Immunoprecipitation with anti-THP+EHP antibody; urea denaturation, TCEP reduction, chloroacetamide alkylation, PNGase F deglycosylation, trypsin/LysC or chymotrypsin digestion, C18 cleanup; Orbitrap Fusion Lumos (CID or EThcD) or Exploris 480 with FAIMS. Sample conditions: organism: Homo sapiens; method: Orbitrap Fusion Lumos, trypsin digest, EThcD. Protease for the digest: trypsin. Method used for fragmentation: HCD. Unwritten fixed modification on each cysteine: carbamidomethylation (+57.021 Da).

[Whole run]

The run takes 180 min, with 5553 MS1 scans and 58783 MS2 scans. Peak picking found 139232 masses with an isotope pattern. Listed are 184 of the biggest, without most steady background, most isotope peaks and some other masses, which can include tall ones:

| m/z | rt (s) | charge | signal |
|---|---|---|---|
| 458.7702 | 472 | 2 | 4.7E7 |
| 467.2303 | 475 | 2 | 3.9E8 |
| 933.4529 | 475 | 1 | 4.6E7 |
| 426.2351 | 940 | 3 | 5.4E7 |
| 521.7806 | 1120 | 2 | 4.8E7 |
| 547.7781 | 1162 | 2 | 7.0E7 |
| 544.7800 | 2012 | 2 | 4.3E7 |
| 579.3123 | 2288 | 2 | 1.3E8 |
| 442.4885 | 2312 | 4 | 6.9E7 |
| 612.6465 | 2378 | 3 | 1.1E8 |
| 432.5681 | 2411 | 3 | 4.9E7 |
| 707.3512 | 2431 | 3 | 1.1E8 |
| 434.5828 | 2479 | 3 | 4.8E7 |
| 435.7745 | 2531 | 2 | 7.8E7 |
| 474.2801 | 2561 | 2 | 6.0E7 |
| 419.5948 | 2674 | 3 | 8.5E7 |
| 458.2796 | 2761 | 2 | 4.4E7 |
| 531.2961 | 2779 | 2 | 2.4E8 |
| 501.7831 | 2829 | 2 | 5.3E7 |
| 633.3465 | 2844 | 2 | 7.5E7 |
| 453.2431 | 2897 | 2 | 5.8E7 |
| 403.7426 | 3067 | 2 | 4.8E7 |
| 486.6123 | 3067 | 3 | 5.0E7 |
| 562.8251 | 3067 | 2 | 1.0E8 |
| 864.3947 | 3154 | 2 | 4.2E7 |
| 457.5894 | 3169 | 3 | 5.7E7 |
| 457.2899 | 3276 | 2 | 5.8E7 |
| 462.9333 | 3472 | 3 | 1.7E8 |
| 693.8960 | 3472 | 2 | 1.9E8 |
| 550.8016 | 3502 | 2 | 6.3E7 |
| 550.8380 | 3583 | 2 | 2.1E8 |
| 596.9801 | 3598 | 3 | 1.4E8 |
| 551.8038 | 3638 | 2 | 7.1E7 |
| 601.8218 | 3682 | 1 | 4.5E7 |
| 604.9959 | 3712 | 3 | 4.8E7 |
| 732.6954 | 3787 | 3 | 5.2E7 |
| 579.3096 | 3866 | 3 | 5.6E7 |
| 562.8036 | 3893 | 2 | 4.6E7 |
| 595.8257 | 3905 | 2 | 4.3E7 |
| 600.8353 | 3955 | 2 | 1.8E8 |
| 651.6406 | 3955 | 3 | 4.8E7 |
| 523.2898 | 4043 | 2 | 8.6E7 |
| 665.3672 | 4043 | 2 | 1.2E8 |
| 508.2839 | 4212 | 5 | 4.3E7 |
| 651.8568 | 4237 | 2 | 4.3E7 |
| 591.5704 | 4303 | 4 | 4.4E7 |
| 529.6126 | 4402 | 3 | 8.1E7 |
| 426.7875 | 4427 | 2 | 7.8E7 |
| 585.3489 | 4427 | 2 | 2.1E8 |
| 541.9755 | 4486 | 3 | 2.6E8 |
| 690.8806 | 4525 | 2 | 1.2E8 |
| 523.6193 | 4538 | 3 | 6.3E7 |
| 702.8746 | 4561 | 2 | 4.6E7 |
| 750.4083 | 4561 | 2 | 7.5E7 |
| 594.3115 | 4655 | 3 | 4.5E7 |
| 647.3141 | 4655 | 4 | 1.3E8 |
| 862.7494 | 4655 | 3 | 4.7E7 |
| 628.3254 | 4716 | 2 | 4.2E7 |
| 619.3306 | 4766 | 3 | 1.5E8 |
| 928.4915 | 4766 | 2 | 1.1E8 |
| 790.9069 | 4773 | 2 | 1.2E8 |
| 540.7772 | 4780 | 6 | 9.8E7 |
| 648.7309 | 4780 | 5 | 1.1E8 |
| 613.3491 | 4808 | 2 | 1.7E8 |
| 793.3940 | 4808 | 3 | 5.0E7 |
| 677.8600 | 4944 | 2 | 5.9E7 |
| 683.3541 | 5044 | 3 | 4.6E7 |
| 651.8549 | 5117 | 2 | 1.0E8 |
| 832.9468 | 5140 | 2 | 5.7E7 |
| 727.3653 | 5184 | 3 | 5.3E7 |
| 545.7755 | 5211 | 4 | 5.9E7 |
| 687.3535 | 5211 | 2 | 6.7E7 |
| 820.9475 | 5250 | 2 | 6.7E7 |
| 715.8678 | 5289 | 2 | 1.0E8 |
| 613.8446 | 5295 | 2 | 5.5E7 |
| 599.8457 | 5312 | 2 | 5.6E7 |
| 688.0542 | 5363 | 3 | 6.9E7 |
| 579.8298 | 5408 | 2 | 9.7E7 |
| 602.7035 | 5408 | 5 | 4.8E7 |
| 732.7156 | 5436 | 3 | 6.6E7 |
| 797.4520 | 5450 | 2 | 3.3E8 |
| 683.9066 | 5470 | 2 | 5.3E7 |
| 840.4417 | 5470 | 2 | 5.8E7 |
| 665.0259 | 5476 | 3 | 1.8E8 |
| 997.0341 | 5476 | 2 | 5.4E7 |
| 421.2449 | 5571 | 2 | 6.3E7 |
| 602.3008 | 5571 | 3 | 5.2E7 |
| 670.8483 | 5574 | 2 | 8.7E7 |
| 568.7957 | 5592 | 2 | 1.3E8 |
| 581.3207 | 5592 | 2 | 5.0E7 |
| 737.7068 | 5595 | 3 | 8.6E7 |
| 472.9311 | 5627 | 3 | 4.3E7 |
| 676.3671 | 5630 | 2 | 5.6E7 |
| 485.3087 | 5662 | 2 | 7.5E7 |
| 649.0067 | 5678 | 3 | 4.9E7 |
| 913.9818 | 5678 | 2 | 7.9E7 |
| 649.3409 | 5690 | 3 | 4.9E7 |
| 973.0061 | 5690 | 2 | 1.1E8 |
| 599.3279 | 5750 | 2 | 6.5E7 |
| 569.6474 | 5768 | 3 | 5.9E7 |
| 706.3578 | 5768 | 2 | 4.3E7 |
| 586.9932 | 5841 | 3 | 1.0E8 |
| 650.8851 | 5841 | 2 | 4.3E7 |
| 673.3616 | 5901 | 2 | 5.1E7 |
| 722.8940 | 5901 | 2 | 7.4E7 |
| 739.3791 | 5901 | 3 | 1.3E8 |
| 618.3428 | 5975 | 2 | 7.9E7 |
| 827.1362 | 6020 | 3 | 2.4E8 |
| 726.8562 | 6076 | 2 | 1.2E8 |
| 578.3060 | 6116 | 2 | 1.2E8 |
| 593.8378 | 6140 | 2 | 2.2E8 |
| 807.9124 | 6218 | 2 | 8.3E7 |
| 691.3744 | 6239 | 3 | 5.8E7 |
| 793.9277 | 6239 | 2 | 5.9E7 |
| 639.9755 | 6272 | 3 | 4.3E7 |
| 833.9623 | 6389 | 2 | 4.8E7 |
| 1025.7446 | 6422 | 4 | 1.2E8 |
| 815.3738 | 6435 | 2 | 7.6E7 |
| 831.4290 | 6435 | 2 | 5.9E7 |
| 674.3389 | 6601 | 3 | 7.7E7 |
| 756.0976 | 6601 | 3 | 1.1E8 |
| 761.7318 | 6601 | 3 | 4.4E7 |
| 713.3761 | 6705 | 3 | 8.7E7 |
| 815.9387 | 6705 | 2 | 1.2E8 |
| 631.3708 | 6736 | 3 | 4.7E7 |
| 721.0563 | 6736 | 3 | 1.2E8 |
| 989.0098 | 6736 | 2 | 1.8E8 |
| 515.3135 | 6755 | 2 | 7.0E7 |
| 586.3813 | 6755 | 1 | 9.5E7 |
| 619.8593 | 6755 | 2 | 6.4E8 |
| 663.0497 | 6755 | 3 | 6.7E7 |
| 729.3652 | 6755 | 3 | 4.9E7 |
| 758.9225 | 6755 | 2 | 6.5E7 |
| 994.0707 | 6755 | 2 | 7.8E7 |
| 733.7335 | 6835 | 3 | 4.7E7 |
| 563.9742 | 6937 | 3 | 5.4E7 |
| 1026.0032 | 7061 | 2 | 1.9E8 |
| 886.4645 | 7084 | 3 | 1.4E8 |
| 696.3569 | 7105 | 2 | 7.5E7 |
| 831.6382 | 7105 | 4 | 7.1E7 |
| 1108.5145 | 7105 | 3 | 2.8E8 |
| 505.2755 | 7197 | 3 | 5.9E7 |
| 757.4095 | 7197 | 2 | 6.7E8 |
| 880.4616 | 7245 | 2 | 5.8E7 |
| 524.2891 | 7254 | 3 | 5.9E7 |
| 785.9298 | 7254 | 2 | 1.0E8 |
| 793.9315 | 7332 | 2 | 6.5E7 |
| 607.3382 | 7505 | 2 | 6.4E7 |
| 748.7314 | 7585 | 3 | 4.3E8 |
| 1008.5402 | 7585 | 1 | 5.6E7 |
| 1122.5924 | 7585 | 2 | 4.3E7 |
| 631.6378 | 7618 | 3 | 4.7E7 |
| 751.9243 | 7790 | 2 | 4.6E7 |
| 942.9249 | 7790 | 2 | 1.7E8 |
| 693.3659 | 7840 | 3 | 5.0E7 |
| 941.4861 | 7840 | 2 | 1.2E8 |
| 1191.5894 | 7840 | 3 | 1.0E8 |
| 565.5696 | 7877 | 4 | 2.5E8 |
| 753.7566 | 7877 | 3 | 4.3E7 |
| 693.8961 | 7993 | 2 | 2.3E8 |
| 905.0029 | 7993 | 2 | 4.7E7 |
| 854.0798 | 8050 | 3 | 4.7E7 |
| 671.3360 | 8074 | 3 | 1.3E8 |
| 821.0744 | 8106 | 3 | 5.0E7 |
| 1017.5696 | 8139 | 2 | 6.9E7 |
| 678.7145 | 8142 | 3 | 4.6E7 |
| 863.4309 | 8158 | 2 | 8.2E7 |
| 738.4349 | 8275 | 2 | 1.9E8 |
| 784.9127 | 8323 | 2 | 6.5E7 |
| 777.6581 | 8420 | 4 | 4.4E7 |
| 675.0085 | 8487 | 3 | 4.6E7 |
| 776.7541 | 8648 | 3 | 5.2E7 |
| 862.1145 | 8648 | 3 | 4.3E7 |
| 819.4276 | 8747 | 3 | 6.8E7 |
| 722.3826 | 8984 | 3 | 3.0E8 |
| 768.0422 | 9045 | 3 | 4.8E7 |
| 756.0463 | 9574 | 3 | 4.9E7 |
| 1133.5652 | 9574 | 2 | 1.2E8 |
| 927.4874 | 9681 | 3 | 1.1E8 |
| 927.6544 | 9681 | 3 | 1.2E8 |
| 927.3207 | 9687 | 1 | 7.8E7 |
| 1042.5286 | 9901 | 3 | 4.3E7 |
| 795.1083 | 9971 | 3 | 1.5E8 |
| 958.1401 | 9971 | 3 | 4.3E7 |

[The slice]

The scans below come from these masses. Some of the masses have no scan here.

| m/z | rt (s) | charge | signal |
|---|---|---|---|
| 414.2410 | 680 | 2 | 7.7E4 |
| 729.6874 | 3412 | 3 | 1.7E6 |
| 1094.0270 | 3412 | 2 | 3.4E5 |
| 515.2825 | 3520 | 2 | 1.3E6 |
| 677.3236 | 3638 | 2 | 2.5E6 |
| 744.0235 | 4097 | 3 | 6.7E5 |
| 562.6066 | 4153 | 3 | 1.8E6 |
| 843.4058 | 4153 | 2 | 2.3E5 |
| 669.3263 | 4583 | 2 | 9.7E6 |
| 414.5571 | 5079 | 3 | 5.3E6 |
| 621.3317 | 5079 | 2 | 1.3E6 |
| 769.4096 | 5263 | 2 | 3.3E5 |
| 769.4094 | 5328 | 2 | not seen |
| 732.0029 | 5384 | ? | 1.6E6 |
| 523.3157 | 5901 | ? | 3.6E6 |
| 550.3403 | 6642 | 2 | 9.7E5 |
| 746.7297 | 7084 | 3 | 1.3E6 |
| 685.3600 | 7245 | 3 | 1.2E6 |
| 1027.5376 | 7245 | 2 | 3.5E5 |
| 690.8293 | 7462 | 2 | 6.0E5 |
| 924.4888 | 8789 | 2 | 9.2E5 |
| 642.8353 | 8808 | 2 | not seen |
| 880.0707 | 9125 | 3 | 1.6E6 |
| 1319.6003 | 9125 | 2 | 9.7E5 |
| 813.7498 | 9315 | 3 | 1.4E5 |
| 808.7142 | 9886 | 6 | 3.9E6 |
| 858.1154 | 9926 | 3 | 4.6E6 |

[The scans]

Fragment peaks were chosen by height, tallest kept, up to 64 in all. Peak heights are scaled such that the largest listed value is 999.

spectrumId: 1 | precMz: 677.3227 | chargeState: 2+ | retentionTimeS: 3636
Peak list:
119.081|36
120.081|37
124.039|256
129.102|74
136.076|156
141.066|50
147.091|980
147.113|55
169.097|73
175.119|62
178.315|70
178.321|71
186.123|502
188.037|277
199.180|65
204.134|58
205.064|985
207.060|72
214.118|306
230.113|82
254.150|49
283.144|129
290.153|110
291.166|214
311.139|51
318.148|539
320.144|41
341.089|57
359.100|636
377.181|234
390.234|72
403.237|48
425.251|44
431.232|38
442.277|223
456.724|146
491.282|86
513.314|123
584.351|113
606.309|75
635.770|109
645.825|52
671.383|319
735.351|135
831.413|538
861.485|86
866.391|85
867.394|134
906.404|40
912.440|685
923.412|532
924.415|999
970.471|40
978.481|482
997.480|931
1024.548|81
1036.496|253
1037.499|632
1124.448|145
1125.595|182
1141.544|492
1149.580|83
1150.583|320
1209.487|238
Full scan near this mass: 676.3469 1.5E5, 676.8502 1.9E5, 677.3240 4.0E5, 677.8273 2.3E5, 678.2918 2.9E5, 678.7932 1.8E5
Match: GM(+15.99)ILGMEDTVSGK
Estimated confidence: high
Explained peaks: 129.10 [y1-H2O+], 141.07 [b2-CH4SO+], 147.11 [y1+], 186.12 [y2-H2O+], 204.13 [y2+], 205.06 [b2+], 254.15 [b3-CH4SO+], 290.15 [a3+], 291.17 [y3+], 318.15 [b3+], 390.23 [y4+], 403.24 [a4+], 431.23 [b4+], 491.28 [y5+], 606.31 [y6+], 735.35 [y7+], 866.39 [y8+], 923.41 [y9+], 1036.50 [y10+], 1149.58 [y11+]
Another precursor seems to contribute: NVYFCSAAPAVR (2+, m/z 677.83): 175.12 [y1+], 214.12 [b2+], 377.18 [b3+], 442.28 [y4+], 513.31 [y5+], 584.35 [y6+], 671.38 [y7+], 831.41 [y8+], 978.48 [y9+], 1141.54 [y10+]

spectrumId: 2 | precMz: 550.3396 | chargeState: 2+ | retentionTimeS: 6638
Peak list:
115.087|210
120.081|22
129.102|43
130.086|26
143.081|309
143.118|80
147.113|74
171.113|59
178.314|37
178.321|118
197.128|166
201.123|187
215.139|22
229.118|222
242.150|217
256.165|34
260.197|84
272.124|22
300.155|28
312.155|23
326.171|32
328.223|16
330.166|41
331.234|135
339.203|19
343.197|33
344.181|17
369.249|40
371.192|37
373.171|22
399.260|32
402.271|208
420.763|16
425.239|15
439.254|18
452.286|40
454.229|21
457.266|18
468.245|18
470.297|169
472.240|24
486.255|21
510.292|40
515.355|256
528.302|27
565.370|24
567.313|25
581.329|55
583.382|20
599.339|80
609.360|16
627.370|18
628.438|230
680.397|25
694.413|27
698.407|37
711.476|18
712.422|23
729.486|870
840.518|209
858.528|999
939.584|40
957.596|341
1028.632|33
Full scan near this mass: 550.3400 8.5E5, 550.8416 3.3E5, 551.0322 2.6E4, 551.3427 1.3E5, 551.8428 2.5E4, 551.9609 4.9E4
Match: AAVETLLAALK
Estimated confidence: high
Explained peaks: 115.09 [a2+], 129.10 [y1-H2O+], 130.09 [y1-NH3+], 143.08 [b2+], 143.12 [internal AV-CO], 147.11 [y1+], 171.11 [internal AV], 197.13 [internal TL-H2O], 201.12 [internal VE-CO], 215.14 [internal TL], 229.12 [internal VE], 242.15 [b3+], 256.17 [internal LAA], 260.20 [y2+], 300.16 [internal AVE], 312.16 [internal VET-H2O], 326.17 [internal ETL-H2O], 328.22 [internal TLL], 330.17 [internal VET], 331.23 [y3+], 343.20 [a4+], 344.18 [internal ETL], 369.25 [internal LLAA], 371.19 [b4+], 399.26 [internal TLLA], 402.27 [y4+], 420.76 [y8-H2O++], 454.23 [b5-H2O+], 457.27 [internal ETLL], 470.30 [y9-H2O++], 472.24 [b5+], 515.36 [y5+], 567.31 [b6-H2O+], 628.44 [y6+], 680.40 [b7-H2O+], 698.41 [b7+], 711.48 [y7-H2O+], 729.49 [y7+], 840.52 [y8-H2O+], 858.53 [y8+], 939.58 [y9-H2O+], 957.60 [y9+], 1028.63 [y10+]

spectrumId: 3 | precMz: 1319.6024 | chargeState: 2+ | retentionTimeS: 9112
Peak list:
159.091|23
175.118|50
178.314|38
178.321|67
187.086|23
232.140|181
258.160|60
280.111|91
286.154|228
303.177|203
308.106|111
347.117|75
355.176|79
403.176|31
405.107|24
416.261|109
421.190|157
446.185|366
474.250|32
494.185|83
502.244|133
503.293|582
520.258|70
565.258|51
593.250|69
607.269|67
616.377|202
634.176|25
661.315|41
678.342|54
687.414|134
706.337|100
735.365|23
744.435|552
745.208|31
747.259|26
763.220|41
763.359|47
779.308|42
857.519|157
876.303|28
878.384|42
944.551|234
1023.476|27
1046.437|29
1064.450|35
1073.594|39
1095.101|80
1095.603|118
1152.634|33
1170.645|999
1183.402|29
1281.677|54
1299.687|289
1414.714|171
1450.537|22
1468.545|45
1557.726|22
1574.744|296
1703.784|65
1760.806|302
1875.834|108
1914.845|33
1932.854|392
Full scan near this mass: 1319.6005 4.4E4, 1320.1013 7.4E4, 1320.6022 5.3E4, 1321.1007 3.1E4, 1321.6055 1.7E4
Match: VWCFLGDGECDEPESLGAISLAGR
Estimated confidence: high
Explained peaks: 159.09 [immonium W], 175.12 [y1+], 232.14 [y2+], 258.16 [a2+], 280.11 [internal CF-CO], 286.15 [b2+], 303.18 [y3+], 308.11 [internal CF], 347.12 [internal WC], 405.11 [internal ECD], 416.26 [y4+], 421.19 [internal CFL], 446.19 [b3+], 494.19 [internal WCF], 503.29 [y5+], 565.26 [a4+], 593.25 [b4+], 607.27 [internal WCFL], 616.38 [y6+], 678.34 [a5+], 687.41 [y7+], 706.34 [b5+], 735.37 [a6+], 744.44 [y8+], 763.36 [b6+], 857.52 [y9+], 878.38 [b7+], 944.55 [y10+], 1023.48 [y20++], 1046.44 [b9-H2O+], 1064.45 [b9+], 1073.59 [y11+], 1152.63 [y12-H2O+], 1170.65 [y12+], 1281.68 [y13-H2O+], 1299.69 [y13+], 1414.71 [y14+], 1450.54 [b12-H2O+], 1468.55 [b12+], 1557.73 [y15-NH3+], 1574.74 [y15+], 1703.78 [y16+], 1760.81 [y17+], 1875.83 [y18+], 1914.85 [y19-H2O+], 1932.85 [y19+]

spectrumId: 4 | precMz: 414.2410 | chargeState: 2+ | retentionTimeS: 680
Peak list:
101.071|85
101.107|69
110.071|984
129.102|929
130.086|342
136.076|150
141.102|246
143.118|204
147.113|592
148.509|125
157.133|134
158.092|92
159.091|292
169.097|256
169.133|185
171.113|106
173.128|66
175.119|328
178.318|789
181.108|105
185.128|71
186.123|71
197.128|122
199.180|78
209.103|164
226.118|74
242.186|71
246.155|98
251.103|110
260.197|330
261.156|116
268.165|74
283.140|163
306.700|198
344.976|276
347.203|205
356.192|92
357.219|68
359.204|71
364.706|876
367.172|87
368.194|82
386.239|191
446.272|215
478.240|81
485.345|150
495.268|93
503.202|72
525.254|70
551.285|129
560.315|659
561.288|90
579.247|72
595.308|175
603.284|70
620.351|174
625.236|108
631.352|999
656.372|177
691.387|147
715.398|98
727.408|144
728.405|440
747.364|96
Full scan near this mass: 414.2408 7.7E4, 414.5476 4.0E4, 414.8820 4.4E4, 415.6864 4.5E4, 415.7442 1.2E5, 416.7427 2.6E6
Match: VPANVTAR
Estimated confidence: high
Explained peaks: 158.09 [y1-NH3+], 169.13 [a2+], 175.12 [y1+], 197.13 [b2+], 246.16 [y2+], 268.17 [b3+], 283.14 [internal PAN], 347.20 [y3+], 356.19 [y7-NH3++], 364.71 [y7++], 446.27 [y4+], 560.32 [y5+], 631.35 [y6+], 728.41 [y7+]

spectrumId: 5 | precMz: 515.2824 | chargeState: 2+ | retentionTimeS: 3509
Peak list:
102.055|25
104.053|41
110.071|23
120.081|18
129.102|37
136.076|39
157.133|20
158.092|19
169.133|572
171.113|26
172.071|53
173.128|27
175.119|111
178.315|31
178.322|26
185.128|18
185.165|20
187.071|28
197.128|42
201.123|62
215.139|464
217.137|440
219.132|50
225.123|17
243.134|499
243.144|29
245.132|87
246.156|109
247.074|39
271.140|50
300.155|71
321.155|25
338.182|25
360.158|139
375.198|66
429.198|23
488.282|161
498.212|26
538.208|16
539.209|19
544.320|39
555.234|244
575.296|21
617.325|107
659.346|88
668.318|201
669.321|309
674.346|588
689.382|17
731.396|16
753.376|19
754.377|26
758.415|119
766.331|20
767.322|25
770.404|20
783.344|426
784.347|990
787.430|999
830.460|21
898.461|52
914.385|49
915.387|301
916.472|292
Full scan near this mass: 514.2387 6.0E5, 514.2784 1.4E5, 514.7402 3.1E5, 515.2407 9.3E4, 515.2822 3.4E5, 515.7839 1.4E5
Match: IELGEIEAR
Estimated confidence: fairly high
Explained peaks: 102.06 [immonium E], 158.09 [y1-NH3+], 171.11 [internal LG], 175.12 [y1+], 187.07 [internal GE], 215.14 [a2+], 225.12 [b2-H2O+], 243.13 [b2+], 246.16 [y2+], 300.16 [internal ELG], 375.20 [y3+], 429.20 [internal ELGE], 488.28 [y4+], 617.33 [y5+], 674.35 [y6+], 770.40 [y7-NH3+], 787.43 [y7+], 898.46 [y8-H2O+], 916.47 [y8+]
Another precursor seems to contribute: LMDLGCYR (2+, m/z 514.24): 245.13 [b2+], 338.18 [y2+], 360.16 [b3+], 498.21 [y3+], 555.23 [y4+], 668.32 [y5+], 783.34 [y6+], 914.39 [y7+]

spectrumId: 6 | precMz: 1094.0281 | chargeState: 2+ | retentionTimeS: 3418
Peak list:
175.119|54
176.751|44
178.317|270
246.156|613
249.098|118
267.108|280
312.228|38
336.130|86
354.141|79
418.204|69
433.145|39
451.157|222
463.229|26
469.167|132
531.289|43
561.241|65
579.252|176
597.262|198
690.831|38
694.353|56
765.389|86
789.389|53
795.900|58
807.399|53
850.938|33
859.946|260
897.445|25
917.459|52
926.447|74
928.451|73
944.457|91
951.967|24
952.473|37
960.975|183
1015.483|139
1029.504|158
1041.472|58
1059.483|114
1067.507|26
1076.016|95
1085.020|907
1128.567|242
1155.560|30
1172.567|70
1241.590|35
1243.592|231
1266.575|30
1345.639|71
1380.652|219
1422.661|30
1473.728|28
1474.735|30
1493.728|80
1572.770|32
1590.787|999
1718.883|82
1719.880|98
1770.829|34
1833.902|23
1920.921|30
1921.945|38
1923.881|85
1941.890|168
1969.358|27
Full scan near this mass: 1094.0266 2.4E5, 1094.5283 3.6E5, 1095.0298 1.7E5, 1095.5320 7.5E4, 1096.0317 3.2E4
Match: EHSDKPLHDISYAYLGDAR
Estimated confidence: high
Explained peaks: 175.12 [y1+], 246.16 [y2+], 249.10 [b2-H2O+], 267.11 [b2+], 336.13 [b3-H2O+], 354.14 [b3+], 418.20 [y4+], 451.16 [b4-H2O+], 463.23 [internal PLHD], 469.17 [b4+], 531.29 [y5+], 579.25 [b5-H2O+], 597.26 [b5+], 690.83 [y12++], 694.35 [y6+], 765.39 [y7+], 789.39 [b7-H2O+], 795.90 [y14++], 807.40 [b7+], 850.94 [y15-H2O++], 859.95 [y15++], 917.46 [y16++], 926.45 [b8-H2O+], 928.45 [y8+], 944.46 [b8+], 951.97 [y17-H2O++], 952.47 [y17-H2O++ isotope], 960.98 [y17++], 1015.48 [y9+], 1029.50 [y18++], 1041.47 [b9-H2O+], 1059.48 [b9+], 1085.02 [precursor-H2O++], 1128.57 [y10+], 1172.57 [b10+], 1241.59 [b11-H2O+], 1243.59 [y11+], 1380.65 [y12+], 1422.66 [b12+], 1572.77 [y14-H2O+], 1590.79 [y14+], 1718.88 [y15+], 1719.88 [y15+ isotope], 1833.90 [y16+], 1923.88 [b17-H2O+], 1941.89 [b17+]

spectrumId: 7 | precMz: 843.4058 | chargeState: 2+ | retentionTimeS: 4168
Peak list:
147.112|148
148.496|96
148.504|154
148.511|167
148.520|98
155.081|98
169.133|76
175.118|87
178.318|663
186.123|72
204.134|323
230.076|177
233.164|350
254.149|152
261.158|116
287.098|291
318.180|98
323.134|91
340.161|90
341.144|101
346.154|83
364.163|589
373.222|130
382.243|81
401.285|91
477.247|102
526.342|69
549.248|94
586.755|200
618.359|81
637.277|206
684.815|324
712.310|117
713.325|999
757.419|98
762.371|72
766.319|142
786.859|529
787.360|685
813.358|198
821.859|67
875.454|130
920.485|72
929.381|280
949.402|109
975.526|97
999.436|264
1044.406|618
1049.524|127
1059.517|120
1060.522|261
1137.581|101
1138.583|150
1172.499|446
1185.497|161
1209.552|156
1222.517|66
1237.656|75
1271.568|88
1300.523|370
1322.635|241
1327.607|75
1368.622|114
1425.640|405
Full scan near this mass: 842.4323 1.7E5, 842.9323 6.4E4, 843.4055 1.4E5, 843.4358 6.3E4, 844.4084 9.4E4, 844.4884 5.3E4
Match: IFGPVKDYECLCGK
Estimated confidence: high
Explained peaks: 147.11 [y1+], 155.08 [internal GP], 186.12 [y2-H2O+], 204.13 [y2+], 233.16 [a2+], 254.15 [internal GPV], 261.16 [b2+], 318.18 [b3+], 346.15 [y3-H2O+], 364.16 [y3+], 382.24 [internal GPVK], 477.25 [y4+], 586.76 [y9++], 637.28 [y5+], 684.82 [y11++], 713.33 [y12++], 757.42 [b7+], 766.32 [y6+], 786.86 [y13++], 787.36 [y13++ isotope], 920.49 [b8+], 929.38 [y7+], 1044.41 [y8+], 1049.52 [b9+], 1172.50 [y9+], 1209.55 [b10+], 1271.57 [y10+], 1322.64 [b11+], 1368.62 [y11+], 1425.64 [y12+]

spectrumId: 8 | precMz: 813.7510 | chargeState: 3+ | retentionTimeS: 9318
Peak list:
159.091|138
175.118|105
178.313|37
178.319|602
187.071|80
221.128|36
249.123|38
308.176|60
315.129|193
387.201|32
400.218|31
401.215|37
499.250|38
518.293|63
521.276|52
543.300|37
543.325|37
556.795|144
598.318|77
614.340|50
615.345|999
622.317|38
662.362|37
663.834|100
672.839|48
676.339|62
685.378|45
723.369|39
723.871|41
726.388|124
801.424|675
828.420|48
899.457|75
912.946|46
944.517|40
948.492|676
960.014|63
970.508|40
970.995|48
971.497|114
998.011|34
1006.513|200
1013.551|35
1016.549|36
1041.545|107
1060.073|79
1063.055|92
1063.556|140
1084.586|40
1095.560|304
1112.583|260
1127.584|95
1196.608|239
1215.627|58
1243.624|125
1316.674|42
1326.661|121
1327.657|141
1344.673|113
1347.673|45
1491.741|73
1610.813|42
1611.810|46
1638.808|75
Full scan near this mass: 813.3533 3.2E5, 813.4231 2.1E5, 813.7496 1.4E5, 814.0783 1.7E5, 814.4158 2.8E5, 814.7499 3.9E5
Match: GEQLAARPFAAMTFFWPTLER
Estimated confidence: high
Explained peaks: 159.09 [immonium W], 175.12 [y1+], 187.07 [b2+], 221.13 [internal TF-CO], 249.12 [internal TF], 308.18 [y5++], 315.13 [b3+], 387.20 [internal PFAA], 400.22 [y3-NH3+], 401.22 [y6++], 499.25 [b5+], 518.29 [y4+], 521.28 [b10++], 556.80 [b11++], 598.32 [y5-NH3+], 615.35 [y5+], 622.32 [b12++], 663.83 [b13-H2O++], 672.84 [b13++], 726.39 [b7+], 801.42 [y6+], 912.95 [b16++], 948.49 [y7+], 970.51 [b9+], 971.00 [y16++], 1006.51 [y17++], 1013.55 [a10+], 1041.55 [b10+], 1063.06 [y18++], 1063.56 [y18++ isotope], 1084.59 [a11+], 1095.56 [y8+], 1112.58 [b11+], 1196.61 [y9+], 1215.63 [a12+], 1243.62 [b12+], 1316.67 [a13+], 1326.66 [b13-H2O+], 1327.66 [y10+], 1344.67 [b13+], 1491.74 [b14+], 1610.81 [a15+], 1611.81 [a15+ isotope], 1638.81 [b15+]

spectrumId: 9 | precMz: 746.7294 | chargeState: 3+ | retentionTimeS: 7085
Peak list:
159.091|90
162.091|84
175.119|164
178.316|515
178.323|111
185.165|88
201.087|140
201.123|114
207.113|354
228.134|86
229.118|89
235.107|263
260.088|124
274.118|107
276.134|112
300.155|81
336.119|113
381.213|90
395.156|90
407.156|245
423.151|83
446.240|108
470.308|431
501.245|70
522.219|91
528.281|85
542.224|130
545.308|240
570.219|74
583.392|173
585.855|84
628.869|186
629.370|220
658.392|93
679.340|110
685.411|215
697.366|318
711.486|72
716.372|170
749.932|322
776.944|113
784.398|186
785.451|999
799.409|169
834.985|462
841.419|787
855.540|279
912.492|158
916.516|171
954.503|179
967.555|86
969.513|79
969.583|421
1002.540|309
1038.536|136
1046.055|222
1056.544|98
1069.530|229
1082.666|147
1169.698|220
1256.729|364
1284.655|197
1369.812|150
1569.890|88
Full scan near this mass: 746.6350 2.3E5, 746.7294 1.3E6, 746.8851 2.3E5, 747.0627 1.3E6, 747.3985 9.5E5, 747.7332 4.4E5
Match: FSGDYVAELSSLNGSKLPVVR
Estimated confidence: high
Explained peaks: 175.12 [y1+], 201.09 [internal AE], 201.12 [internal LS], 207.11 [a2+], 228.13 [internal LN], 235.11 [b2+], 260.09 [internal SGD], 274.12 [b3-H2O+], 300.16 [internal VAE], 336.12 [internal GDY], 407.16 [b4+], 423.15 [internal SGDY], 470.31 [y4+], 542.22 [a5+], 570.22 [b5+], 583.39 [y5+], 628.87 [y12++], 629.37 [y12++ isotope], 685.41 [y13++], 711.49 [y6+], 749.93 [y14++], 776.94 [y15-NH3++], 785.45 [y15++], 834.99 [y16++], 855.54 [y8+], 916.52 [y17++], 969.58 [y9+], 1002.54 [y19++], 1046.06 [y20++], 1082.67 [y10+], 1169.70 [y11+], 1256.73 [y12+], 1369.81 [y13+], 1569.89 [y15+]

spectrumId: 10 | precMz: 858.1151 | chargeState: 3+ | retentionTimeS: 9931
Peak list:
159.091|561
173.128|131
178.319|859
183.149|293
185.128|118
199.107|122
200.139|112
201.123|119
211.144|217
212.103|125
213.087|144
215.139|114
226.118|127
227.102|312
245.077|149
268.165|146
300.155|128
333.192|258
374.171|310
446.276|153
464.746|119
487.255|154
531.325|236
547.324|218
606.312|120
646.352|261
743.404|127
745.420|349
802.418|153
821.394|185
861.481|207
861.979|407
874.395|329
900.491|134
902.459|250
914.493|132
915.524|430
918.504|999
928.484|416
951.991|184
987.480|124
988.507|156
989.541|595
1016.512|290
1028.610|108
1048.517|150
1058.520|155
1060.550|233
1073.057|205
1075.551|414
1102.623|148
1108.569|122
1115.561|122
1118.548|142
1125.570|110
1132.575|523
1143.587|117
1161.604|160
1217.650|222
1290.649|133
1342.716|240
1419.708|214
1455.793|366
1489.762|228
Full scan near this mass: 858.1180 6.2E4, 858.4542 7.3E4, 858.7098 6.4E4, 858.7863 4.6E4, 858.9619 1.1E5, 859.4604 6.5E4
Match: unidentified

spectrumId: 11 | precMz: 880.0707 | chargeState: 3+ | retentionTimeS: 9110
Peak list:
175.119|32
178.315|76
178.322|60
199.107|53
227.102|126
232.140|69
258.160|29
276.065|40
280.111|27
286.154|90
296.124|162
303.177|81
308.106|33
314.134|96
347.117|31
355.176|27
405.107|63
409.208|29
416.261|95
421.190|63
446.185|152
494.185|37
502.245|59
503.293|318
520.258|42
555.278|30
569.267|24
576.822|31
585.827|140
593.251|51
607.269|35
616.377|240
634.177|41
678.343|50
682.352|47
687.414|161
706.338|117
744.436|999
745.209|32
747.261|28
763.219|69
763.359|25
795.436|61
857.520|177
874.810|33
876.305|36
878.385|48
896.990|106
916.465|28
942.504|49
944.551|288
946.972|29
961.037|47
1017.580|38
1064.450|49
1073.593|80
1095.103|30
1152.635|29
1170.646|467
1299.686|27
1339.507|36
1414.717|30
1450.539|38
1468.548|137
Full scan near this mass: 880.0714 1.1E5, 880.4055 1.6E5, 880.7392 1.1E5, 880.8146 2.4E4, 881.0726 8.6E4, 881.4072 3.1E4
The same neutral mass as scan 3, in a different charge state and at about the same time. The peaks in common include scan 3's y7+, y8+, y9+, y10+, y11+, y12+, y13+ and y14+.
Match: VWCFLGDGECDEPESLGAISLAGR
Estimated confidence: high
Explained peaks: 175.12 [y1+], 199.11 [internal EP-CO], 227.10 [internal EP], 232.14 [y2+], 258.16 [a2+], 276.07 [internal CD], 280.11 [internal CF-CO], 286.15 [b2+], 296.12 [internal PES-H2O], 303.18 [y3+], 308.11 [internal CF], 314.13 [internal PES], 347.12 [internal WC], 405.11 [internal ECD], 416.26 [y4+], 421.19 [internal CFL], 446.19 [b3+], 494.19 [internal WCF], 503.29 [y5+], 555.28 [internal PESLGA], 576.82 [y12-H2O++], 585.83 [y12++], 593.25 [b4+], 607.27 [internal WCFL], 616.38 [y6+], 678.34 [a5+], 687.41 [y7+], 706.34 [b5+], 744.44 [y8+], 763.36 [b6+], 857.52 [y9+], 878.39 [b7+], 944.55 [y10+], 1064.45 [b9+], 1073.59 [y11+], 1152.64 [y12-H2O+], 1170.65 [y12+], 1299.69 [y13+], 1339.51 [b11+], 1414.72 [y14+], 1450.54 [b12-H2O+], 1468.55 [b12+]

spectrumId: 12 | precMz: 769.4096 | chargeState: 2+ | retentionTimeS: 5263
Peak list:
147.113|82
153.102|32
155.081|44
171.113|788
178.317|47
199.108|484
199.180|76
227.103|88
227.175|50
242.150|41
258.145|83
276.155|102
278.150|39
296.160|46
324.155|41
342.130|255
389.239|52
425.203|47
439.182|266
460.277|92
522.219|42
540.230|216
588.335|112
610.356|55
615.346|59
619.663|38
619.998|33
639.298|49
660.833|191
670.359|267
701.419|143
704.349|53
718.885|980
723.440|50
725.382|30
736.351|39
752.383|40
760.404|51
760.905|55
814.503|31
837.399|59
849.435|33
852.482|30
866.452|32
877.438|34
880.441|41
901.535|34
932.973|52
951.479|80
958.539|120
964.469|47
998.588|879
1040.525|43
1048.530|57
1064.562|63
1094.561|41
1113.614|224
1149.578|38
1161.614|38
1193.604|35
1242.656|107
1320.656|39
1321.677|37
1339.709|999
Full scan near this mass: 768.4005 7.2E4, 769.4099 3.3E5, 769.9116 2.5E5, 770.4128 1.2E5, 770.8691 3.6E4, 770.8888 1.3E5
Match: TPPEDPSIIQAIEK
Estimated confidence: high
Explained peaks: 147.11 [y1+], 171.11 [a2+], 199.11 [b2+], 199.18 [internal II-CO], 227.10 [internal PE], 227.18 [internal II], 242.15 [internal IQ], 258.15 [y2-H2O+], 276.16 [y2+], 278.15 [b3-H2O+], 296.16 [b3+], 324.16 [internal PPE], 342.13 [internal PED], 389.24 [y3+], 425.20 [b4+], 439.18 [internal PPED], 460.28 [y4+], 522.22 [b5-H2O+], 540.23 [b5+], 588.34 [y5+], 610.36 [internal PSIIQA], 639.30 [internal PEDPSI], 670.36 [y12++], 701.42 [y6+], 718.89 [y13++], 760.40 [precursor-H2O++], 760.91 [precursor-H2O++ isotope], 814.50 [y7+], 837.40 [b8+], 901.54 [y8+], 998.59 [y9+], 1113.61 [y10+], 1149.58 [b11+], 1242.66 [y11+], 1339.71 [y12+]

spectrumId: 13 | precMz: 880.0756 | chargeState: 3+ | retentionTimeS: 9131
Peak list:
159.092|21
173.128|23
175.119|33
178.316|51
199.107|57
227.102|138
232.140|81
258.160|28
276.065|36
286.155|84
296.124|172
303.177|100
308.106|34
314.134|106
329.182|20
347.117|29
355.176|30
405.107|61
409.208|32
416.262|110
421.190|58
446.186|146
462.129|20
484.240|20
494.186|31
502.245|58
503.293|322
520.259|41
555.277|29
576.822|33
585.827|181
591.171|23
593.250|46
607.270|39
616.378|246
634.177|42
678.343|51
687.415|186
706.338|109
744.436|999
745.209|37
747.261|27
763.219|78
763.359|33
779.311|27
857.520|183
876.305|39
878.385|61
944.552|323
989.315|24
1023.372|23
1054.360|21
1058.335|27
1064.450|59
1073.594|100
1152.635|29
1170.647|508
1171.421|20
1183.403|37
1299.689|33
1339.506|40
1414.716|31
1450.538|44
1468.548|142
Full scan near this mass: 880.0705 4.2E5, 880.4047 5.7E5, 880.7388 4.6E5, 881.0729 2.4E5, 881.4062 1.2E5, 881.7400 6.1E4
The same precursor as scan 11 and at about the same time. Shared peaks include that scan's y8+, y9+, y10+, y11+, y12+, y12++, y13+ and y14+.
Match: VWCFLGDGECDEPESLGAISLAGR
Estimated confidence: fairly high
Explained peaks: 159.09 [immonium W], 175.12 [y1+], 199.11 [internal EP-CO], 227.10 [internal EP], 232.14 [y2+], 258.16 [a2+], 276.07 [internal CD], 286.16 [b2+], 296.12 [internal PES-H2O], 303.18 [y3+], 308.11 [internal CF], 314.13 [internal PES], 329.18 [internal SLGA], 347.12 [internal WC], 405.11 [internal ECD], 416.26 [y4+], 421.19 [internal CFL], 446.19 [b3+], 462.13 [internal DGEC], 484.24 [internal PESLG], 494.19 [internal WCF], 503.29 [y5+], 555.28 [internal PESLGA], 576.82 [y12-H2O++], 585.83 [y12++], 593.25 [b4+], 607.27 [internal WCFL], 616.38 [y6+], 678.34 [a5+], 687.42 [y7+], 706.34 [b5+], 744.44 [y8+], 763.36 [b6+], 857.52 [y9+], 878.39 [b7+], 944.55 [y10+], 1064.45 [b9+], 1073.59 [y11+], 1152.64 [y12-H2O+], 1170.65 [y12+], 1299.69 [y13+], 1339.51 [b11+], 1414.72 [y14+], 1450.54 [b12-H2O+], 1468.55 [b12+]

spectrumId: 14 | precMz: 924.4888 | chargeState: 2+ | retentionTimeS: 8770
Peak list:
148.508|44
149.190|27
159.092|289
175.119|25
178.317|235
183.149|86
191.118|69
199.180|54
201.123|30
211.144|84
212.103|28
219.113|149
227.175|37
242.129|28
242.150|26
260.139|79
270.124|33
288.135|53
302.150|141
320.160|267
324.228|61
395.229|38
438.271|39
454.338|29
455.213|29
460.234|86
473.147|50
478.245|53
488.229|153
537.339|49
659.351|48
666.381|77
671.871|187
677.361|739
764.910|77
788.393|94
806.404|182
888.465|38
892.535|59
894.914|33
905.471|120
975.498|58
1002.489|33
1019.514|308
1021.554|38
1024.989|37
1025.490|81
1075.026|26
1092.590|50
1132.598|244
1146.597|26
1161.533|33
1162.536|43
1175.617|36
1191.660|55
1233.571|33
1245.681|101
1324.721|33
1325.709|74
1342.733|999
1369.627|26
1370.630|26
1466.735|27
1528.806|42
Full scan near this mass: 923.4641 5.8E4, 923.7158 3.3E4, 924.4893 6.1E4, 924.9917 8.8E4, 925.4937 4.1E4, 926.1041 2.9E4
Match: AFTWPLLNVEPGQTFK
Estimated confidence: high
Explained peaks: 159.09 [immonium W], 183.15 [internal PL-CO], 191.12 [a2+], 199.18 [internal LL-CO], 211.14 [internal PL], 219.11 [b2+], 227.18 [internal LL], 260.14 [internal TW-CO], 270.12 [internal TW-H2O], 288.14 [internal TW], 302.15 [b3-H2O+], 320.16 [b3+], 324.23 [internal PLL], 395.23 [y3+], 438.27 [internal PLLN], 488.23 [b4-H2O+], 537.34 [internal PLLNV], 659.35 [y6-H2O+], 666.38 [internal PLLNVE], 671.87 [y12++], 677.36 [y6+], 764.91 [y13++], 788.39 [y7-H2O+], 806.40 [y7+], 905.47 [y8+], 1002.49 [y9-NH3+], 1019.51 [y9+], 1132.60 [y10+], 1245.68 [y11+], 1324.72 [y12-H2O+], 1342.73 [y12+], 1528.81 [y13+]

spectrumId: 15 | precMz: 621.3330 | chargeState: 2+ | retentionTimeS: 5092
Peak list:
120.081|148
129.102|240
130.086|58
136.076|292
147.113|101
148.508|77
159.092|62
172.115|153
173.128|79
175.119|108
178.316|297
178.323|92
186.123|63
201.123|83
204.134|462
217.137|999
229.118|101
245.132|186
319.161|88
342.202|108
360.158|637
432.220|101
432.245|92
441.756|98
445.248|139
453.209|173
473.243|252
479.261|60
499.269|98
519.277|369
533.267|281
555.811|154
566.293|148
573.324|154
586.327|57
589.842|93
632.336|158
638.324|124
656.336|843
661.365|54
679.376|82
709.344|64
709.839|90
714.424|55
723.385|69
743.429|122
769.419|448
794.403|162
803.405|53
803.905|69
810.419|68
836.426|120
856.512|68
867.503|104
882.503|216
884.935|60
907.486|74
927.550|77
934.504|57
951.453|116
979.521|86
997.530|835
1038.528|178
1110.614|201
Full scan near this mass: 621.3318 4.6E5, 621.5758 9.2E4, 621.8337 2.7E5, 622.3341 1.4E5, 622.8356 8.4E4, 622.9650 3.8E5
Match: MLDLIHSLDGK
Estimated confidence: high
Explained peaks: 129.10 [y1-H2O+], 130.09 [y1-NH3+], 147.11 [y1+], 173.13 [internal SL-CO], 186.12 [y2-H2O+], 201.12 [internal SL], 204.13 [y2+], 217.14 [a2+], 229.12 [internal LD], 245.13 [b2+], 319.16 [y3+], 342.20 [internal LDL], 360.16 [b3+], 432.25 [y4+], 441.76 [y8++], 445.25 [a4+], 453.21 [internal HSLD], 473.24 [b4+], 479.26 [internal DLIH], 499.27 [y9++], 519.28 [y5+], 555.81 [y10++], 586.33 [b5+], 638.32 [y6-H2O+], 656.34 [y6+], 723.39 [b6+], 769.42 [y7+], 810.42 [b7+], 882.50 [y8+], 979.52 [y9-H2O+], 997.53 [y9+], 1038.53 [b9+], 1110.61 [y10+]

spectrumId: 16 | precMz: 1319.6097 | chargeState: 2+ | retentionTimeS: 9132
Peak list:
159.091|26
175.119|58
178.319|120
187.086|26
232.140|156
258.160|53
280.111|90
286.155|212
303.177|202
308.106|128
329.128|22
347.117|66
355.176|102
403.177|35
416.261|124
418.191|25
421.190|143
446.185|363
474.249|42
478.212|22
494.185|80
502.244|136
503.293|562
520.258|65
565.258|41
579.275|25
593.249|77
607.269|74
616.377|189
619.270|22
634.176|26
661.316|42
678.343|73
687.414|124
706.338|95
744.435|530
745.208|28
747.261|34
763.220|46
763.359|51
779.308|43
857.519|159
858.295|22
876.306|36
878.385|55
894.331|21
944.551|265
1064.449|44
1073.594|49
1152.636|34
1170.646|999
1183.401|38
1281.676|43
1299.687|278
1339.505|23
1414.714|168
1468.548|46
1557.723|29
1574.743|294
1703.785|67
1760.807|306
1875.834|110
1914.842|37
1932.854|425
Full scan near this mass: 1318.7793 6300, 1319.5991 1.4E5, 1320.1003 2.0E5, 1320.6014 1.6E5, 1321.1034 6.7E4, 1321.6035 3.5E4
Same neutral mass as scan 13, in a different charge state and at about the same time. The peaks in common include that scan's y7+, y8+, y9+, y10+, y11+, y12+, y13+ and y14+.
Match: VWCFLGDGECDEPESLGAISLAGR
Estimated confidence: fairly high
Explained peaks: 159.09 [immonium W], 175.12 [y1+], 232.14 [y2+], 258.16 [a2+], 280.11 [internal CF-CO], 286.16 [b2+], 303.18 [y3+], 308.11 [internal CF], 347.12 [internal WC], 416.26 [y4+], 418.19 [a3+], 421.19 [internal CFL], 446.19 [b3+], 478.21 [internal CFLG], 494.19 [internal WCF], 503.29 [y5+], 565.26 [a4+], 593.25 [b4+], 607.27 [internal WCFL], 616.38 [y6+], 678.34 [a5+], 687.41 [y7+], 706.34 [b5+], 744.44 [y8+], 763.36 [b6+], 857.52 [y9+], 878.39 [b7+], 944.55 [y10+], 1064.45 [b9+], 1073.59 [y11+], 1152.64 [y12-H2O+], 1170.65 [y12+], 1281.68 [y13-H2O+], 1299.69 [y13+], 1339.51 [b11+], 1414.71 [y14+], 1468.55 [b12+], 1557.72 [y15-NH3+], 1574.74 [y15+], 1703.79 [y16+], 1760.81 [y17+], 1875.83 [y18+], 1914.84 [y19-H2O+], 1932.85 [y19+]

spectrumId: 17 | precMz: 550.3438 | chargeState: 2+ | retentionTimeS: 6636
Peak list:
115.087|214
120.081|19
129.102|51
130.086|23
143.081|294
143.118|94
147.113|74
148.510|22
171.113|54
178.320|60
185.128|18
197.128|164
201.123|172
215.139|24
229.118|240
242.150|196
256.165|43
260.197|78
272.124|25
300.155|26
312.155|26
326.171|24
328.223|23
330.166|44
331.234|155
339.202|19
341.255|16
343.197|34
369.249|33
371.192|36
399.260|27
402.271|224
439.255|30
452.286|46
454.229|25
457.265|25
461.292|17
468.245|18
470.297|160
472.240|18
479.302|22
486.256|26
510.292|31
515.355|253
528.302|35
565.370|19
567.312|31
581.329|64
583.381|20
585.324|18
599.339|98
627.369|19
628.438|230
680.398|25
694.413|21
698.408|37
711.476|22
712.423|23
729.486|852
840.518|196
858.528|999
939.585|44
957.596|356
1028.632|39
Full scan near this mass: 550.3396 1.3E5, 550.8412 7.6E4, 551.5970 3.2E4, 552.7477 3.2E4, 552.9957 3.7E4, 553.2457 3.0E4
The same precursor as scan 2 and at about the same time. Shared peaks include that scan's y3+, y4+, y5+, y6+, y7+, y8+, y9+ and y10+.
Match: AAVETLLAALK
Estimated confidence: fairly high
Explained peaks: 115.09 [a2+], 129.10 [y1-H2O+], 130.09 [y1-NH3+], 143.08 [b2+], 143.12 [internal AV-CO], 147.11 [y1+], 171.11 [internal AV], 185.13 [internal LA], 197.13 [internal TL-H2O], 201.12 [internal VE-CO], 215.14 [internal TL], 229.12 [internal VE], 242.15 [b3+], 256.17 [internal LAA], 260.20 [y2+], 300.16 [internal AVE], 312.16 [internal VET-H2O], 328.22 [internal TLL], 330.17 [internal VET], 331.23 [y3+], 343.20 [a4+], 369.25 [internal LLAA], 371.19 [b4+], 399.26 [internal TLLA], 402.27 [y4+], 454.23 [b5-H2O+], 457.27 [internal ETLL], 470.30 [y9-H2O++], 472.24 [b5+], 479.30 [y9++], 515.36 [y5+], 567.31 [b6-H2O+], 585.32 [b6+], 628.44 [y6+], 680.40 [b7-H2O+], 698.41 [b7+], 711.48 [y7-H2O+], 729.49 [y7+], 840.52 [y8-H2O+], 858.53 [y8+], 939.59 [y9-H2O+], 957.60 [y9+], 1028.63 [y10+]

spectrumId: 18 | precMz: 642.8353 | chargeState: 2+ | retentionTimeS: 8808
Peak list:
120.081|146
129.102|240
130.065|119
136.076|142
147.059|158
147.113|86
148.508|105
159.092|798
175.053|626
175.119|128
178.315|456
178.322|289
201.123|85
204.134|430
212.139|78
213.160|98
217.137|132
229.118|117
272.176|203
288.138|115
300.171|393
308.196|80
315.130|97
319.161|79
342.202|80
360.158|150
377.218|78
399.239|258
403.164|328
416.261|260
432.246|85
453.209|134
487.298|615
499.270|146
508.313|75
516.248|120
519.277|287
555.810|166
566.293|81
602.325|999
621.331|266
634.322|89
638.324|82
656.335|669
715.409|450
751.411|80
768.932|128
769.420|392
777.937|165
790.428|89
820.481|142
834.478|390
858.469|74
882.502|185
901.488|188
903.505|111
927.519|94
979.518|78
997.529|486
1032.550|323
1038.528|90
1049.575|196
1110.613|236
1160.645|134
Against scan 15, this peptide measures about 43.00 Da heavier. Shared peaks include that scan's y5+, y6+, y7+, y8+, y9+, y9++, y10+ and y10++. Shifted by that mass: scan 15's b2+ to 288.14, b3+ to 403.16, b4+ to 516.25.
Match: (+43.01)-MLDLIHSLDGK
Estimated confidence: fairly high
Explained peaks: 129.10 [y1-H2O+], 147.06 [a1+], 147.11 [y1+], 175.05 [b1+], 204.13 [y2+], 288.14 [b2+], 319.16 [y3+], 342.20 [internal LDL], 403.16 [b3+], 432.25 [y4+], 453.21 [internal HSLD], 499.27 [y9++], 516.25 [b4+], 519.28 [y5+], 555.81 [y10++], 634.32 [precursor-NH3++], 638.32 [y6-H2O+], 656.34 [y6+], 751.41 [y7-H2O+], 769.42 [y7+], 882.50 [y8+], 979.52 [y9-H2O+], 997.53 [y9+], 1110.61 [y10+]

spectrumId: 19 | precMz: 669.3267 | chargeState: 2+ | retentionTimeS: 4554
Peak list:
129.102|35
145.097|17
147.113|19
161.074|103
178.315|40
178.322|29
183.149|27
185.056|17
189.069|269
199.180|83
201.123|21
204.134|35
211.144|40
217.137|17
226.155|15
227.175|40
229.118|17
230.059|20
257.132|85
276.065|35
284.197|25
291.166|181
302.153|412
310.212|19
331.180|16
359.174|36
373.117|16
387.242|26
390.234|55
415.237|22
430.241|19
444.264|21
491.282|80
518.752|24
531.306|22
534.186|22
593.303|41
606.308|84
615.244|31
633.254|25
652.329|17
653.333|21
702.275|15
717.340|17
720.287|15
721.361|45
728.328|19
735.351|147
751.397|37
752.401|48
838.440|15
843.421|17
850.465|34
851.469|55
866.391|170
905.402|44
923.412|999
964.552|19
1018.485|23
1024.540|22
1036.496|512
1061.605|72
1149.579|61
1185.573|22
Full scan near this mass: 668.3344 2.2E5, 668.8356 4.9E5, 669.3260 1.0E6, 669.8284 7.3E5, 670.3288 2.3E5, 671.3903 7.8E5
Relative to scan 1, the neutral mass is about 15.99 Da lighter. The peaks in common include scan 1's y4+, y5+, y6+, y7+, y8+, y9+, y10+ and y11+. Shifted by that mass: scan 1's b2+ to 189.07, b3+ to 302.15, b4+ to 415.24.
Match: GMILGMEDTVSGK
Estimated confidence: high
Explained peaks: 129.10 [y1-H2O+], 147.11 [y1+], 161.07 [a2+], 189.07 [b2+], 199.18 [internal IL-CO], 201.12 [internal TV], 204.13 [y2+], 227.18 [internal IL], 284.20 [internal ILG], 291.17 [y3+], 302.15 [b3+], 359.17 [y7-H2O++], 387.24 [a4+], 390.23 [y4+], 415.24 [b4+], 491.28 [y5+], 518.75 [y10++], 606.31 [y6+], 717.34 [y7-H2O+], 735.35 [y7+], 866.39 [y8+], 905.40 [y9-H2O+], 923.41 [y9+], 1018.49 [y10-H2O+], 1036.50 [y10+], 1149.58 [y11+]

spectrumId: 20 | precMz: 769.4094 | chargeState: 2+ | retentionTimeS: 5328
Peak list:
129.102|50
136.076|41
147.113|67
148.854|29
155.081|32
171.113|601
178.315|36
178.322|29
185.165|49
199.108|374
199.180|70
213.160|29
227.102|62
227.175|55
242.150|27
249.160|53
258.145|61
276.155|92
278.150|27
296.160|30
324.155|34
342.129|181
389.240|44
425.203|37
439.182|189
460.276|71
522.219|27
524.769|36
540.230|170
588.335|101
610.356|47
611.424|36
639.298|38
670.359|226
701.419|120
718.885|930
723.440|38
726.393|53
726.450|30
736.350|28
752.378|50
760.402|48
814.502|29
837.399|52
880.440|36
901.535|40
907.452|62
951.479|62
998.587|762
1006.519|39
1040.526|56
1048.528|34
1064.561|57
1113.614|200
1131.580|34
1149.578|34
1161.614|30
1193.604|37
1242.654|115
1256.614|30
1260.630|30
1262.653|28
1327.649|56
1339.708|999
The same precursor as scan 12. Shared peaks include that scan's y7+, y8+, y9+, y10+, y11+, y12+, y12++ and y13++.
Match: TPPEDPSIIQAIEK
Estimated confidence: high
Explained peaks: 129.10 [y1-H2O+], 147.11 [y1+], 171.11 [a2+], 199.11 [b2+], 199.18 [internal II-CO], 227.10 [internal PE], 227.18 [internal II], 242.15 [internal IQ], 258.15 [y2-H2O+], 276.16 [y2+], 278.15 [b3-H2O+], 296.16 [b3+], 324.16 [internal PPE], 342.13 [internal PED], 389.24 [y3+], 425.20 [b4+], 439.18 [internal PPED], 460.28 [y4+], 522.22 [b5-H2O+], 540.23 [b5+], 588.34 [y5+], 610.36 [internal PSIIQA], 639.30 [internal PEDPSI], 670.36 [y12++], 701.42 [y6+], 718.89 [y13++], 760.40 [precursor-H2O++], 814.50 [y7+], 837.40 [b8+], 901.54 [y8+], 998.59 [y9+], 1113.61 [y10+], 1149.58 [b11+], 1242.65 [y11+], 1262.65 [b12+], 1339.71 [y12+]
Another precursor seems to contribute: VIASYVGENALFEK (2+, m/z 770.41): 213.16 [b2+], 907.45 [y8+], 1006.52 [y9+], 1256.61 [y11+], 1327.65 [y12+]

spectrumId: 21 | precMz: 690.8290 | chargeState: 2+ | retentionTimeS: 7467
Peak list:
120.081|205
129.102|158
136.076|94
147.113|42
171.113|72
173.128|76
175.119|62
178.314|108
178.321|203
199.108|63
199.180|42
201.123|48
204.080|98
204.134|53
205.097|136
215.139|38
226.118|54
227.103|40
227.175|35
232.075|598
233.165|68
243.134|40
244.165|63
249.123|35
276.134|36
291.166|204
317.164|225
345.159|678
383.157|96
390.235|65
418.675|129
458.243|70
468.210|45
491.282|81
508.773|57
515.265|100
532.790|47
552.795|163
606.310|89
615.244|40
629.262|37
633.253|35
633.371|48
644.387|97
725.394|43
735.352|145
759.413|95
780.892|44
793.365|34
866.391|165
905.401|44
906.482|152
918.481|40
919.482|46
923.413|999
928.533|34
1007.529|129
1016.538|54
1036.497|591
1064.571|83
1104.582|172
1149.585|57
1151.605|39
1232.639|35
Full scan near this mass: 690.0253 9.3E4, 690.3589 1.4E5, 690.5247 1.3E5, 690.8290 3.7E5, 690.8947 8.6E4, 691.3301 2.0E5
Against scan 19, this peptide measures about 43.00 Da heavier. The peaks in common include scan 19's y4+, y5+, y6+, y7+, y8+, y9+, y10+ and y11+. Shifted by that mass: scan 19's b2+ to 232.08, b3+ to 345.16, b4+ to 458.24.
Match: (+43.01)-GMILGMEDTVSGK
Estimated confidence: fairly high
Explained peaks: 129.10 [y1-H2O+], 147.11 [y1+], 171.11 [internal LG], 173.13 [internal TV-CO], 199.18 [internal IL-CO], 201.12 [internal TV], 204.08 [a2+], 204.13 [y2+], 227.18 [internal IL], 232.08 [b2+], 291.17 [y3+], 317.16 [a3+], 345.16 [b3+], 390.24 [y4+], 458.24 [b4+], 491.28 [y5+], 515.27 [b5+], 606.31 [y6+], 735.35 [y7+], 866.39 [y8+], 905.40 [y9-H2O+], 923.41 [y9+], 1036.50 [y10+], 1149.59 [y11+]

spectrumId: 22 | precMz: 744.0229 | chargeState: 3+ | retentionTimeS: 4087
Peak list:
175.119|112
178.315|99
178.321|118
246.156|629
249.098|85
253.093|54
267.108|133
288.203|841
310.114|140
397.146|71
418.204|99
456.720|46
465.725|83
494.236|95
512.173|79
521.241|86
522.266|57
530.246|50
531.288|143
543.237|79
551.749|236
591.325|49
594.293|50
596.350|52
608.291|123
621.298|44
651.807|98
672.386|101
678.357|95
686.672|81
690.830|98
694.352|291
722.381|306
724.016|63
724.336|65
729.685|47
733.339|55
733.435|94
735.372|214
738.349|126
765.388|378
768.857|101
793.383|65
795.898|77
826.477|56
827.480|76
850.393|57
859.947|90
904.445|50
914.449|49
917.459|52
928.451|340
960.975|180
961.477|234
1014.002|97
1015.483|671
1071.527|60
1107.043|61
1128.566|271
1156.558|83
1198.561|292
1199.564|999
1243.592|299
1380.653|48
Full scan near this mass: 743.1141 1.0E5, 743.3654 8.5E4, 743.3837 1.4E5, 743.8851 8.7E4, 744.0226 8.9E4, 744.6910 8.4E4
Against scan 6, this peptide measures about 43.01 Da heavier. The peaks in common include that scan's y10+, y11+, y12+, y12++, y14++, y15++, y16++ and y17++. Shifted by that mass: scan 6's b2+ to 310.11, b3+ to 397.15, b4+ to 512.17.
Match: (+43.01)-EHSDKPLHDISYAYLGDAR
Estimated confidence: medium
Explained peaks: 175.12 [y1+], 246.16 [y2+], 253.09 [internal HD], 310.11 [b2+], 397.15 [b3+], 418.20 [y4+], 494.24 [b8++], 512.17 [b4+], 531.29 [y5+], 543.24 [b9-NH3++], 551.75 [b9++], 608.29 [b10++], 651.81 [b11++], 686.67 [y18+++], 690.83 [y12++], 694.35 [y6+], 724.34 [b12-H2O++], 733.34 [b12++], 738.35 [precursor-NH3+++], 765.39 [y7+], 768.86 [b13++], 795.90 [y14++], 859.95 [y15++], 917.46 [y16++], 928.45 [y8+], 960.98 [y17++], 961.48 [y17++ isotope], 1015.48 [y9+], 1128.57 [y10+], 1243.59 [y11+], 1380.65 [y12+]

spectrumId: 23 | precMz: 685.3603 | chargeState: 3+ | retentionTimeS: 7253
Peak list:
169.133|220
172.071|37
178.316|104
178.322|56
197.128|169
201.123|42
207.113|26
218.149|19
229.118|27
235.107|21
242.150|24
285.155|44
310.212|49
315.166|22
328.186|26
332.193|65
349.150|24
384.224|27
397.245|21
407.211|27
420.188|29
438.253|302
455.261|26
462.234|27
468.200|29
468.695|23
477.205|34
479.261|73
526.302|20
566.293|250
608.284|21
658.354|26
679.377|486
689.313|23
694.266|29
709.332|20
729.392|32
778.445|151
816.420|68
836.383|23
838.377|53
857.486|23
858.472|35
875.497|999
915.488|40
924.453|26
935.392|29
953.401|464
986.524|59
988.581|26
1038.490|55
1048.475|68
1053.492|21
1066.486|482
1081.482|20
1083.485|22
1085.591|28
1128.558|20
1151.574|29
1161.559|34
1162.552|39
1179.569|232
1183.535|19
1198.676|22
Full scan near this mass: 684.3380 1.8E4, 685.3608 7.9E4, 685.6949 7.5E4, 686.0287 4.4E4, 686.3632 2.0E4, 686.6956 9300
Match: KMFSNTEDLLPVISFNAK
Estimated confidence: high
Explained peaks: 169.13 [internal PV-CO], 197.13 [internal PV], 201.12 [y2-NH3+], 207.11 [internal FS-CO], 218.15 [y2+], 229.12 [internal DL], 235.11 [internal FS], 310.21 [internal LPV], 315.17 [y3-NH3+], 332.19 [y3+], 349.15 [internal FSN], 397.25 [internal PVIS], 407.21 [b3+], 420.19 [internal SFNA], 438.25 [y8++], 462.23 [y4-NH3+], 468.20 [b8-H2O++], 468.70 [b8-NH3++], 477.21 [b8++], 479.26 [y4+], 566.29 [y5+], 608.28 [b5+], 658.35 [internal PVISFN], 679.38 [y6+], 709.33 [b6+], 778.45 [y7+], 838.38 [b7+], 857.49 [y8-H2O+], 858.47 [y8-NH3+], 875.50 [y8+], 935.39 [b8-H2O+], 953.40 [b8+], 988.58 [y9+], 1038.49 [a9+], 1048.48 [b9-H2O+], 1066.49 [b9+], 1151.57 [a10+], 1161.56 [b10-H2O+], 1162.55 [b10-NH3+], 1179.57 [b10+], 1198.68 [y11-H2O+]

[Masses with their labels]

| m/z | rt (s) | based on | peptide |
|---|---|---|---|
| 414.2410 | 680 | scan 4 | VPANVTAR |
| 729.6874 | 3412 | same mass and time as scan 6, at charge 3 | EHSDKPLHDISYAYLGDAR |
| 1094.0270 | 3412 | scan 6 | EHSDKPLHDISYAYLGDAR |
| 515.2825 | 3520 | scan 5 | IELGEIEAR |
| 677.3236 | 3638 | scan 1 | GM(+15.99)ILGMEDTVSGK |
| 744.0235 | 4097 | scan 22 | (+43.01)-EHSDKPLHDISYAYLGDAR (uncertain) |
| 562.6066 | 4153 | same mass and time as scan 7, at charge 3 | IFGPVKDYECLCGK |
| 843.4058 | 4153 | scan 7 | IFGPVKDYECLCGK |
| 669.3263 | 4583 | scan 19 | GMILGMEDTVSGK |
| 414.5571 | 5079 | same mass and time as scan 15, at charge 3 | MLDLIHSLDGK |
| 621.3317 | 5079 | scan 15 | MLDLIHSLDGK |
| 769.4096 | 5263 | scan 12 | TPPEDPSIIQAIEK |
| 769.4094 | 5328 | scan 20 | TPPEDPSIIQAIEK |
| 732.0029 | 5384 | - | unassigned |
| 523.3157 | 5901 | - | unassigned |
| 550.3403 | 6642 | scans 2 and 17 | AAVETLLAALK |
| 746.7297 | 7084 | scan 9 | FSGDYVAELSSLNGSKLPVVR |
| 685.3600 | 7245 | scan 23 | KMFSNTEDLLPVISFNAK |
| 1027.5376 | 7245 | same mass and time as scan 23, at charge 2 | KMFSNTEDLLPVISFNAK |
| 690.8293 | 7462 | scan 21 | (+43.01)-GMILGMEDTVSGK |
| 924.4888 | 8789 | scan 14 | AFTWPLLNVEPGQTFK |
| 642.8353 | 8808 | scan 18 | (+43.01)-MLDLIHSLDGK |
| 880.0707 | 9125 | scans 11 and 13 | VWCFLGDGECDEPESLGAISLAGR |
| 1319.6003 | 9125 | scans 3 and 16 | VWCFLGDGECDEPESLGAISLAGR |
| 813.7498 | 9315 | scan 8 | GEQLAARPFAAMTFFWPTLER |
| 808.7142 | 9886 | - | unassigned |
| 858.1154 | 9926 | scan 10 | unassigned |